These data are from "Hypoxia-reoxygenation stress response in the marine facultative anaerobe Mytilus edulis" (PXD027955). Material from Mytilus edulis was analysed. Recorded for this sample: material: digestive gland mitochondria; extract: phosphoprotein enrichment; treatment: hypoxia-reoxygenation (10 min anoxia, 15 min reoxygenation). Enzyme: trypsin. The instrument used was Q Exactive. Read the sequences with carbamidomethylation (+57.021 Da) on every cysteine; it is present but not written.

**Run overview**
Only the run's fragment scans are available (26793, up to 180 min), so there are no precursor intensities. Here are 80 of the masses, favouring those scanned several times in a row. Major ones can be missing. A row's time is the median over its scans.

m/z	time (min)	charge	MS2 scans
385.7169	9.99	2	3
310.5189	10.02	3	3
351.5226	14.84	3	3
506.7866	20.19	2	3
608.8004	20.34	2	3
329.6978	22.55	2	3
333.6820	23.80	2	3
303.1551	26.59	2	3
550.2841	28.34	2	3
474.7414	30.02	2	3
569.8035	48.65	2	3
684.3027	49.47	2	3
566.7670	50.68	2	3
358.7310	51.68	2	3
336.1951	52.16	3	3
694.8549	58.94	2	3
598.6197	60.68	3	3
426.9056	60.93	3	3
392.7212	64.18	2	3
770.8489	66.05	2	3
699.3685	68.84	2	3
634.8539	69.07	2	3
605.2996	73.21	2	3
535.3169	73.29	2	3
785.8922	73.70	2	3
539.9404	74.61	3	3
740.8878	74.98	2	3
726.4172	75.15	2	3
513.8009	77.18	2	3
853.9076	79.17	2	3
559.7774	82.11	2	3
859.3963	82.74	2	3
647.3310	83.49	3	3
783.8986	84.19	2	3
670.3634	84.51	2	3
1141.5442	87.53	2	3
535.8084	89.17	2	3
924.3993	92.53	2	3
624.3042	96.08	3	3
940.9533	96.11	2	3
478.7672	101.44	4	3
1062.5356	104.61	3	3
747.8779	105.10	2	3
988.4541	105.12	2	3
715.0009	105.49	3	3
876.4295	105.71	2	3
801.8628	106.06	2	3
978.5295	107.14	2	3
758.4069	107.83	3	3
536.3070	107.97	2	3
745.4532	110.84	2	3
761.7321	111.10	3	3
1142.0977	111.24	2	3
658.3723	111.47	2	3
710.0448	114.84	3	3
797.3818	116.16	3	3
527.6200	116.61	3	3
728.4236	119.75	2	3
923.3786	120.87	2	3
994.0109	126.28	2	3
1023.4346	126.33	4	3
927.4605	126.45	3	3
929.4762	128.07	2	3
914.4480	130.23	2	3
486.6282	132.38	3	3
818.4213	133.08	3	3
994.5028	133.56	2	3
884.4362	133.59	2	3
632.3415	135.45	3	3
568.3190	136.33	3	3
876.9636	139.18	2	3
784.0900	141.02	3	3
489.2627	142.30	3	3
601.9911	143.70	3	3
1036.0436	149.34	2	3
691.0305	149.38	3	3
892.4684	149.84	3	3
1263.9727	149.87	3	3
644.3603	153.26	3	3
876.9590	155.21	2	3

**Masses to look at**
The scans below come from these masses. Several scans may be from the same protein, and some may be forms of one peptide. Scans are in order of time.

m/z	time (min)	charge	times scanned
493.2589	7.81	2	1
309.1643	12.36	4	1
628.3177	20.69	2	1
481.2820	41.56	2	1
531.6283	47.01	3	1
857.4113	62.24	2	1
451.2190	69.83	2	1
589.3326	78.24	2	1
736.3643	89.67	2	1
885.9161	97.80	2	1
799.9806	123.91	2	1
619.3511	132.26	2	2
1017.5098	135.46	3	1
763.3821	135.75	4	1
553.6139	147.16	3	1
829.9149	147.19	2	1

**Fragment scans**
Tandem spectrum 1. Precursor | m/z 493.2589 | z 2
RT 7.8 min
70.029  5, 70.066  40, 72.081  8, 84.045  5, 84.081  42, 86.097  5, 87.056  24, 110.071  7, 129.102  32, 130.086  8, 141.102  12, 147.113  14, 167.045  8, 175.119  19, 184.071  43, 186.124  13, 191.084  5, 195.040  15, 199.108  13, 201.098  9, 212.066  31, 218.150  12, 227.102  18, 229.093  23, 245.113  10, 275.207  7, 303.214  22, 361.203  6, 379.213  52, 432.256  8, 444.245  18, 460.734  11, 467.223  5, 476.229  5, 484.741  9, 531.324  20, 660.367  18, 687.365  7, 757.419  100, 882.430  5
Interpreted peaks:
70.066: Imm-P
72.081: Imm-V
84.045: Imm-E-H2O
84.081: Imm-K-NH3
87.056: a_1
175.119: y_1
199.108: int(PE-CO)
201.098: a_2
212.066: b_2-NH3
227.102: int(PE)
229.093: b_2
303.214: y_2
379.213: y_6 2+
432.256: y_3
484.741: parent-NH3 2+
531.324: y_4
660.367: y_5
757.419: y_6
Likeliest peptide: NNPEVEKR
ID confidence: very strong

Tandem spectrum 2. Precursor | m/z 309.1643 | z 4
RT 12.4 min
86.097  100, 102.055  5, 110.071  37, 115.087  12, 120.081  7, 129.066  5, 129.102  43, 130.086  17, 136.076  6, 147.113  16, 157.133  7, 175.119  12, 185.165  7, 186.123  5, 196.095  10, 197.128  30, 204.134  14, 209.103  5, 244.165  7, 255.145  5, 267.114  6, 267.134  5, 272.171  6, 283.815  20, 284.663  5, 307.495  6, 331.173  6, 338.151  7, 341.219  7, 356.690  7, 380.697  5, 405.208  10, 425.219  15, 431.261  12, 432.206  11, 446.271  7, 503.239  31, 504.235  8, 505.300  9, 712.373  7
Interpreted peaks:
86.097: Imm-L/I
102.055: a_1
110.071: Imm-H
129.102: y_1-H2O
130.086: y_1-NH3
147.113: y_1
186.123: y_2-H2O
204.134: y_2
209.103: int(AH)
283.815: y_9 3+
284.663: y_6 2+
307.495: y_10 3+
331.173: y_11 3+
356.690: y_8 2+
425.219: y_9 2+
431.261: y_5
712.373: y_8
Likeliest peptide: ELAAHGSHGGLGK
ID confidence: very strong

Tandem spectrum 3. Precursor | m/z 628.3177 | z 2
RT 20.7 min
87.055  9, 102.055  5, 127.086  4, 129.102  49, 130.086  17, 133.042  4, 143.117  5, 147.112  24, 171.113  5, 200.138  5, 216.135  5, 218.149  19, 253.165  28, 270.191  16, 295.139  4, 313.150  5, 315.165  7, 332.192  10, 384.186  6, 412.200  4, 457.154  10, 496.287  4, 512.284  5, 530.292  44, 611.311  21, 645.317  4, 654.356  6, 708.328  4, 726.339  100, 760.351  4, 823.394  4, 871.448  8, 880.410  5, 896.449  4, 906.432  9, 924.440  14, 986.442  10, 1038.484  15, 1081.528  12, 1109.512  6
Interpreted peaks:
87.055: Imm-N
102.055: Imm-E
129.102: y_1-H2O
130.086: y_1-NH3
147.112: y_1
200.138: y_2-H2O
218.149: y_2
253.165: b_2-NH3
270.191: b_2
295.139: int(PTN-H2O)
313.150: int(PTN)
315.165: y_3-NH3
332.192: y_3
384.186: int(PTNA)
412.200: b_7 2+
457.154: int(PEDD)
496.287: b_4
512.284: y_5-H2O
530.292: y_5
611.311: b_5
645.317: y_6
708.328: b_6-H2O
726.339: b_6
760.351: y_7
823.394: b_7
896.449: a_8
906.432: b_8-H2O
924.440: b_8
986.442: y_9
1038.484: b_9
1081.528: a_10
1109.512: b_10
Likeliest peptide: IRPEDDPTNAK
ID confidence: very strong

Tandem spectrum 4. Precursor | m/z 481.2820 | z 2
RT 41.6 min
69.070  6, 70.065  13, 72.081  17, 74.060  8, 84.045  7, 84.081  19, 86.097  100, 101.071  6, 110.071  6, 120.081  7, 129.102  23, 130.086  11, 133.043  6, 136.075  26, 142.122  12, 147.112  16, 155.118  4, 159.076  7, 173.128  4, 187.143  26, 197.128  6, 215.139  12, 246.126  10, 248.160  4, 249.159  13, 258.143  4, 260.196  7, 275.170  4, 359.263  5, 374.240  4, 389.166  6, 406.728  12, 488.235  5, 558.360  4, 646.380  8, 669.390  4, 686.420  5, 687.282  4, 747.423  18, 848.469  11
Interpreted peaks:
72.081: Imm-V
74.060: Imm-T
84.045: Imm-E-H2O
84.081: Imm-K-NH3
86.097: Imm-L/I
129.102: y_1-H2O
130.086: y_1-NH3
147.112: y_1
159.076: int(SA)
187.143: a_2
197.128: b_2-H2O
215.139: b_2
260.196: y_2
359.263: y_3
389.166: int(TSAE)
646.380: y_6
747.423: y_7
848.469: y_8
Likeliest peptide: ITTSAEVLK
ID confidence: very strong

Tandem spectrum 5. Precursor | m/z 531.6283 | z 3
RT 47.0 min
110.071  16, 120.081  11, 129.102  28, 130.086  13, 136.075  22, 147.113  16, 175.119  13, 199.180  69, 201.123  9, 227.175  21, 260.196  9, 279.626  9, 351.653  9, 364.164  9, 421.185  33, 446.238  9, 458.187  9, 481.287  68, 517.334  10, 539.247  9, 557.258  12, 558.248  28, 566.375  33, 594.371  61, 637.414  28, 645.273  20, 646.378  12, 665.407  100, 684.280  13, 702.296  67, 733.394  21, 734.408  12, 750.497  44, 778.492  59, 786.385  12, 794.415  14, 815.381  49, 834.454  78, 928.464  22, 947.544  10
Interpreted peaks:
110.071: Imm-H
129.102: y_1-H2O
130.086: y_1-NH3
147.113: y_1
175.119: b_3-H2O 2+
199.180: int(II-CO)
227.175: int(II)
279.626: y_5 2+
351.653: y_7 2+
364.164: y_3
421.185: y_4
481.287: b_4
558.248: y_5
566.375: a_5
594.371: b_5
637.414: a_6
645.273: y_6
665.407: b_6
684.280: y_7-H2O
702.296: y_7
750.497: a_7
778.492: b_7
815.381: y_8
928.464: y_9
Likeliest peptide: RPLNIAIIGSHGCGK
ID confidence: very strong

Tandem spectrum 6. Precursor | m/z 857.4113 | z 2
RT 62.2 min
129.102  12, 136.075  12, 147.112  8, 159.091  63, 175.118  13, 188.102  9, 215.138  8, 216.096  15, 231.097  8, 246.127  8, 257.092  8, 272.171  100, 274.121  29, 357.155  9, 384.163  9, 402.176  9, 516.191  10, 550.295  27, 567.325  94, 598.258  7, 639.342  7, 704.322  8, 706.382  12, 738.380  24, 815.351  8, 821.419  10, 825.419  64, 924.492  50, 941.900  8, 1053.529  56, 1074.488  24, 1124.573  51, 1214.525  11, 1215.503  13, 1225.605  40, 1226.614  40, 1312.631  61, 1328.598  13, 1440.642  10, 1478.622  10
Interpreted peaks:
159.091: Imm-W
175.118: y_1
188.102: a_2
216.096: b_2
272.171: y_2
384.163: b_3-H2O
402.176: b_3
550.295: y_5-NH3
567.325: y_5
738.380: y_7
825.419: y_8
924.492: y_9
1053.529: y_10
1124.573: y_11
1225.605: y_12
1226.614: y_12 isotope
1312.631: y_13
Likeliest peptide: NTWSTAEVSGNPPTPR
ID confidence: very strong

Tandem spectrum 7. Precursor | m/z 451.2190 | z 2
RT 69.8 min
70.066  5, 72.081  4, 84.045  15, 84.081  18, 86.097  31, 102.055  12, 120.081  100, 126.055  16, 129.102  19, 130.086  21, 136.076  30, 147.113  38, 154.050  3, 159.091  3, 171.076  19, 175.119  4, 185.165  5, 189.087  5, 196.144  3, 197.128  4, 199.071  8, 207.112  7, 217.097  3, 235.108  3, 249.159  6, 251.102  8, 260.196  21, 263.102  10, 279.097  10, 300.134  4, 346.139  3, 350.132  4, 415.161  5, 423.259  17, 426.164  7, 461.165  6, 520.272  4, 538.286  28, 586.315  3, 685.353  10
Interpreted peaks:
84.045: Imm-E-H2O
84.081: Imm-K-NH3
86.097: Imm-L/I
102.055: a_1
120.081: Imm-F
129.102: y_1-H2O
130.086: y_1-NH3
136.076: Imm-Y
147.113: y_1
189.087: a_2
199.071: b_2-H2O
207.112: int(SF-CO)
217.097: int(SF-H2O)
235.108: int(SF)
251.102: int(DY-CO)
260.196: y_2
263.102: int(FD)
279.097: int(DY)
346.139: b_3-H2O
350.132: int(SFD)
423.259: y_3
426.164: int(FDY)
461.165: b_4-H2O
520.272: y_4-H2O
538.286: y_4
685.353: y_5
Likeliest peptide: ESFDYLK
ID confidence: very strong

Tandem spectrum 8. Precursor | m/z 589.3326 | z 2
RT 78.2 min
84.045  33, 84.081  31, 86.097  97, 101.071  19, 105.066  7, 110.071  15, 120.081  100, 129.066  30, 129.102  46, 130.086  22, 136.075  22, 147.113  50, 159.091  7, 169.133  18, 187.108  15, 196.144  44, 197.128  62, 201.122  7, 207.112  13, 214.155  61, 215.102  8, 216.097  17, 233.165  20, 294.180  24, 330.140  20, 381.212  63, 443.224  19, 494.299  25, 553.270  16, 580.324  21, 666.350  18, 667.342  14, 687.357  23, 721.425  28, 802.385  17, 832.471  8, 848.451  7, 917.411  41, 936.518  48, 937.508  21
Interpreted peaks:
84.045: Imm-Q-NH3
84.081: Imm-K-NH3
86.097: Imm-L/I
101.071: a_1
120.081: Imm-F
129.102: y_1-H2O
130.086: y_1-NH3
147.113: y_1
201.122: int(IS)
214.155: a_2
216.097: int(SQ)
294.180: y_2
330.140: int(SQN)
381.212: y_3
443.224: int(ISQN)
494.299: y_4
553.270: b_5-H2O
580.324: parent-H2O 2+
666.350: b_6-H2O
667.342: b_6-NH3
721.425: y_6
832.471: y_7-NH3
936.518: y_8
Likeliest peptide: QISQNLISFK
ID confidence: very strong

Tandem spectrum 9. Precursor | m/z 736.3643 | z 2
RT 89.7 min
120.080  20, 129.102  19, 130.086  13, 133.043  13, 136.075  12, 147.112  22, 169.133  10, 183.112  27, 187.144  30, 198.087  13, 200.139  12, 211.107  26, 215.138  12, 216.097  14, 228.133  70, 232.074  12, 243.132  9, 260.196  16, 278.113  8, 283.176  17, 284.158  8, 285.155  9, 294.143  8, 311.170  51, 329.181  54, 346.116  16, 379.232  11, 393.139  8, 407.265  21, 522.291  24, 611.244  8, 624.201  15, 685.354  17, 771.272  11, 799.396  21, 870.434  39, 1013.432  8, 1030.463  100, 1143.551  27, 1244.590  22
Interpreted peaks:
120.080: Imm-F
129.102: y_1-H2O
130.086: y_1-NH3
133.043: Imm-C(cam)
136.075: Imm-Y
147.112: y_1
187.144: int(TI-CO)
198.087: int(NT-H2O)
200.139: a_2
211.107: b_2-NH3
215.138: int(TI)
216.097: int(NT)
228.133: b_2
232.074: int(CA)
260.196: y_2
278.113: int(NY)
311.170: b_3-H2O
329.181: b_3
346.116: int(CAN)
393.139: int(NYD)
407.265: y_3
522.291: y_4
685.354: y_5
799.396: y_6
870.434: y_7
1013.432: y_8-NH3
1030.463: y_8
1143.551: y_9
1244.590: y_10
Likeliest peptide: LNTICANYDFIK
ID confidence: very strong

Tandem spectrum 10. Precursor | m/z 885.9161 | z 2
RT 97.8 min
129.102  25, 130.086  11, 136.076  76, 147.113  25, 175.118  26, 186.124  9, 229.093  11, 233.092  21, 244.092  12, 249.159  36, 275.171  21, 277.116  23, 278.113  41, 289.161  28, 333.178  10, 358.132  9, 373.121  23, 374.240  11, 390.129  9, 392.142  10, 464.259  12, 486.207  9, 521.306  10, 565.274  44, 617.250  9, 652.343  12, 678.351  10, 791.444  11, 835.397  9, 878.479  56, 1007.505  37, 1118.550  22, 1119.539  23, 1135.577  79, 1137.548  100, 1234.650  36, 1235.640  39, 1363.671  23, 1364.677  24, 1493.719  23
Interpreted peaks:
129.102: y_1-H2O
130.086: y_1-NH3
136.076: Imm-Y
147.113: y_1
249.159: a_2
275.171: y_3
358.132: int(NNE)
374.240: y_4
521.306: y_5
617.250: b_5-NH3
652.343: y_6
1119.539: y_10-H2O
1137.548: y_10
Likeliest peptide: YINNEPCDLMFVGAK
ID confidence: moderate
Competing matches: YNINEPCDLMFVGAK (very weak); YNEEVQESLIFENR with an M+1 precursor (very weak)

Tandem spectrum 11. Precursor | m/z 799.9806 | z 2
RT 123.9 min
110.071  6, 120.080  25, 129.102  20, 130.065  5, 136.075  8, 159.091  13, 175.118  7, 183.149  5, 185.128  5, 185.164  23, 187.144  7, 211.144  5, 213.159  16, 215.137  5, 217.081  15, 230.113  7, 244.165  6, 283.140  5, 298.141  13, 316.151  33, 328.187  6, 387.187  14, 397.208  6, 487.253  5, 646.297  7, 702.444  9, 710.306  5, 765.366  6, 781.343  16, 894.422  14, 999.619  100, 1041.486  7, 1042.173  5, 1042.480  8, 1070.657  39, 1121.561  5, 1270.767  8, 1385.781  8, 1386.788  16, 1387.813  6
Interpreted peaks:
175.118: y_1
185.128: int(LA)
185.164: a_2
187.144: int(IT-CO)
213.159: b_2
215.137: int(IT)
298.141: int(DSL-H2O)
316.151: int(DSL)
328.187: b_3
387.187: int(DSLA)
397.208: b_4-H2O
702.444: y_6
999.619: y_9
1070.657: y_10
1270.767: y_12
1385.781: y_13
1386.788: y_13 isotope
Likeliest peptide: LVDSLAPSITTILVR with an M+1 precursor
ID confidence: strong

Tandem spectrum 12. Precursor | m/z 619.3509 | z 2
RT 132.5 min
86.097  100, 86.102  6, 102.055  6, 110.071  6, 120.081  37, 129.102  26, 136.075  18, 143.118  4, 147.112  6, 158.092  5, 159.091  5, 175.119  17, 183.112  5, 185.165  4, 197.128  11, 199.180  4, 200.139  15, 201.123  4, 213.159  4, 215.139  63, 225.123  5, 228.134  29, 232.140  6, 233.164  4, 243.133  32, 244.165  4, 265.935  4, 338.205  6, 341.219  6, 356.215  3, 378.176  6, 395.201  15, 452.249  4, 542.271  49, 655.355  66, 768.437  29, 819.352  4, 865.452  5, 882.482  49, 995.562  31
Interpreted peaks:
86.097: Imm-L/I
102.055: a_1
120.081: Imm-F
136.075: Imm-Y
158.092: y_1-NH3
175.119: y_1
200.139: int(LN-CO)
215.139: a_2
225.123: b_2-H2O
228.134: int(LN)
232.140: y_2
243.133: b_2
338.205: b_3-H2O
341.219: int(LLN)
356.215: b_3
378.176: y_3-NH3
395.201: y_3
452.249: b_4-H2O
542.271: y_4
655.355: y_5
768.437: y_6
865.452: y_7-NH3
882.482: y_7
995.562: y_8
Likeliest peptide: ELLNIIFYGR
ID confidence: very strong

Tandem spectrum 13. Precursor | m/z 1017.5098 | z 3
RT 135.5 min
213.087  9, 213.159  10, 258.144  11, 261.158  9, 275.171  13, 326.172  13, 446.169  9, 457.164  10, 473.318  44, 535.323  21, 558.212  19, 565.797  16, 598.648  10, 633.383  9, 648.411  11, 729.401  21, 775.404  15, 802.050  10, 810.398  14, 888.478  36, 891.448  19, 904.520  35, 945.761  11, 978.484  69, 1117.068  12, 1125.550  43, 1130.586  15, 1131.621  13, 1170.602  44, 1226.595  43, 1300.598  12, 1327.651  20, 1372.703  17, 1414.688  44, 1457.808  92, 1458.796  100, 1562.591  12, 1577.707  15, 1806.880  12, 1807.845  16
Interpreted peaks:
213.087: b_2
326.172: b_3
473.318: y_4
565.797: b_10 2+
775.404: b_7
810.398: b_14-NH3 2+
888.478: b_8
891.448: y_8
978.484: y_9
1125.550: y_10
1130.586: b_10
1226.595: y_11
1327.651: y_12
1372.703: b_12
1414.688: y_13
1806.880: b_16-H2O
1807.845: y_16
Likeliest peptide: DPILQHAIQNIETYSTTFSSSEDGIKR
ID confidence: very strong

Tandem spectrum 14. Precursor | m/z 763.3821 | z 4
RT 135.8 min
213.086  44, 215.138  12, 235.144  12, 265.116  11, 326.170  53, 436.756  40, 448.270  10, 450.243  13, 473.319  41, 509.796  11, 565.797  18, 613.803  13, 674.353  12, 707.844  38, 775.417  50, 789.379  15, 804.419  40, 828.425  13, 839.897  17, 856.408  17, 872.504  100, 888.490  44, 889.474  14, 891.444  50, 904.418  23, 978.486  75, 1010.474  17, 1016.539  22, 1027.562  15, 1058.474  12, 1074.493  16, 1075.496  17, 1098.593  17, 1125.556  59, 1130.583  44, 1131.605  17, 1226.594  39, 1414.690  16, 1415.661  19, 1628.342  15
The same neutral mass as scan 13, at another charge and at about the same time. The peaks in common include scan 13's b_10, b_10 2+, y_4, y_8, y_9, y_10, y_11 and y_13.
Interpreted peaks:
213.086: b_2
265.116: int(TY)
326.170: b_3
450.243: int(LQHA)
473.319: y_4
565.797: b_10 2+
613.803: y_11 2+
707.844: y_13 2+
775.417: b_7
789.379: y_14 2+
804.419: y_7
839.897: y_15 2+
888.490: b_8
891.444: y_8
904.418: y_16 2+
978.486: y_9
1016.539: b_9
1125.556: y_10
1130.583: b_10
1226.594: y_11
1414.690: y_13
Likeliest peptide: DPILQHAIQNIETYSTTFSSSEDGIKR
ID confidence: very strong

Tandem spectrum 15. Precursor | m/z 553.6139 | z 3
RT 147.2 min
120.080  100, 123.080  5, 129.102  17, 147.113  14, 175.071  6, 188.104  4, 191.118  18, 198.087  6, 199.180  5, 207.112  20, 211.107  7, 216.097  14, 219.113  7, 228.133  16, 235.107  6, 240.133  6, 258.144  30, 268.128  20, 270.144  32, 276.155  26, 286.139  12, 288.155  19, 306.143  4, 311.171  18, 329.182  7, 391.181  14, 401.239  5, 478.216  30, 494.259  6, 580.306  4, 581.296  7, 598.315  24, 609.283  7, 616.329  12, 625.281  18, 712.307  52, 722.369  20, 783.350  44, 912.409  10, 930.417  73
Interpreted peaks:
120.080: Imm-F
129.102: y_1-H2O
147.113: y_1
175.071: b_2
188.104: int(NT-CO)
191.118: int(FA-CO)
198.087: int(NT-H2O)
207.112: int(SF-CO)
216.097: int(NT)
219.113: int(FA)
228.133: int(LN)
235.107: int(SF)
258.144: y_2-H2O
270.144: b_3-H2O
276.155: y_2
288.155: b_3
306.143: int(FAS)
311.171: int(LNT-H2O)
329.182: int(LNT)
391.181: y_3
401.239: b_4
478.216: y_4
598.315: b_6-H2O
616.329: b_6
625.281: y_5
712.307: y_6
783.350: y_7
912.409: y_8-H2O
930.417: y_8
Likeliest peptide: SSLLNTIFASFSDEK
ID confidence: very strong

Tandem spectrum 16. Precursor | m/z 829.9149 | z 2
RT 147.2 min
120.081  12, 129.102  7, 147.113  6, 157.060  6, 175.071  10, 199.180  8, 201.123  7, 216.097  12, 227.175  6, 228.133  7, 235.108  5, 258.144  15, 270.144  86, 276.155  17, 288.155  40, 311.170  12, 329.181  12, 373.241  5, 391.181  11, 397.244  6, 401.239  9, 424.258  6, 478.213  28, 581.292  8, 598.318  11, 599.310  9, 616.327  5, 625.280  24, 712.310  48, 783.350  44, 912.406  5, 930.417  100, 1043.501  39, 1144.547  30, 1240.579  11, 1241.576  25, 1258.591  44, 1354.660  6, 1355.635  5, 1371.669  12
Same neutral mass as scan 15, in a different charge state and at about the same time. Recurring here: scan 15's y_1, y_2, y_3, y_4, y_5, y_6, y_7 and y_8.
Interpreted peaks:
120.081: Imm-F
129.102: y_1-H2O
147.113: y_1
157.060: b_2-H2O
175.071: b_2
199.180: int(LL-CO)
201.123: int(SL)
216.097: int(NT)
227.175: int(LL)
228.133: int(LN)
235.108: int(SF)
258.144: y_2-H2O
270.144: b_3-H2O
276.155: y_2
288.155: b_3
311.170: int(LNT-H2O)
329.181: int(LNT)
373.241: a_4
391.181: y_3
401.239: b_4
478.213: y_4
598.318: b_6-H2O
616.327: b_6
625.280: y_5
712.310: y_6
783.350: y_7
912.406: y_8-H2O
930.417: y_8
1043.501: y_9
1144.547: y_10
1240.579: y_11-H2O
1241.576: y_11-NH3
1258.591: y_11
1354.660: y_12-NH3
1371.669: y_12
Likeliest peptide: SSLLNTIFASFSDEK
ID confidence: very strong

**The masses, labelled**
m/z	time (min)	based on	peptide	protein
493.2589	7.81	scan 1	NNPEVEKR	a variant or close relative of Uncharacterized protein (A0A8S3U979)
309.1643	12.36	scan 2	ELAAHGSHGGLGK	Uncharacterized protein (A0A8S3U979)
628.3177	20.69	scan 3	IRPEDDPTNAK	GRIN (A0A8S3TM85)
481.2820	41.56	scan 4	ITTSAEVLK	VMP1 (A0A8S3QK27)
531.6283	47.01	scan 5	RPLNIAIIGSHGCGK	Uncharacterized protein (A0A8S3U979)
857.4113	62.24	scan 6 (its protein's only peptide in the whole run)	NTWSTAEVSGNPPTPR	Rab9 effector protein with kelch motifs (A0A8S3V9R6) (rests on one peptide)
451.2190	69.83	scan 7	ESFDYLK	Vacuolar protein sorting-associated protein 29 (A0A8S3TBR9)
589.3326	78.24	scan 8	QISQNLISFK	Uncharacterized protein (A0A8S3U979)
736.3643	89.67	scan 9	LNTICANYDFIK	Uncharacterized protein (A0A8S3U979)
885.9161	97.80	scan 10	YINNEPCDLMFVGAK (uncertain)	GRIN (A0A8S3TM85), if the peptide is right
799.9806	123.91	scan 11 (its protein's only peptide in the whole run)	LVDSLAPSITTILVR with an M+1 precursor	Phosphorylase b kinase regulatory subunit (A0A8S3SR19) (rests on one peptide)
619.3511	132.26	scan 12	ELLNIIFYGR	Uncharacterized protein (A0A8S3U979)
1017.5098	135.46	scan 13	DPILQHAIQNIETYSTTFSSSEDGIKR	GRIN (A0A8S3TM85)
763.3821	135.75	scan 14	DPILQHAIQNIETYSTTFSSSEDGIKR	GRIN (A0A8S3TM85)
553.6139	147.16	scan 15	SSLLNTIFASFSDEK	Uncharacterized protein (A0A8S3U979)
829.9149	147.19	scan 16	SSLLNTIFASFSDEK	Uncharacterized protein (A0A8S3U979)

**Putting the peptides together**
- Scans 1, 2, 5, 8, 9, 12, 15 and 16: 7 peptides of Uncharacterized protein (MEDL_54543, A0A8S3U979) or of its close relatives.
- Scans 3, 13 and 14: 2 peptides of GRIN (MEDL_47377, A0A8S3TM85). These scans cover residues 149-159 and 258-284 of its 462 residues. Scan 10 may belong here too.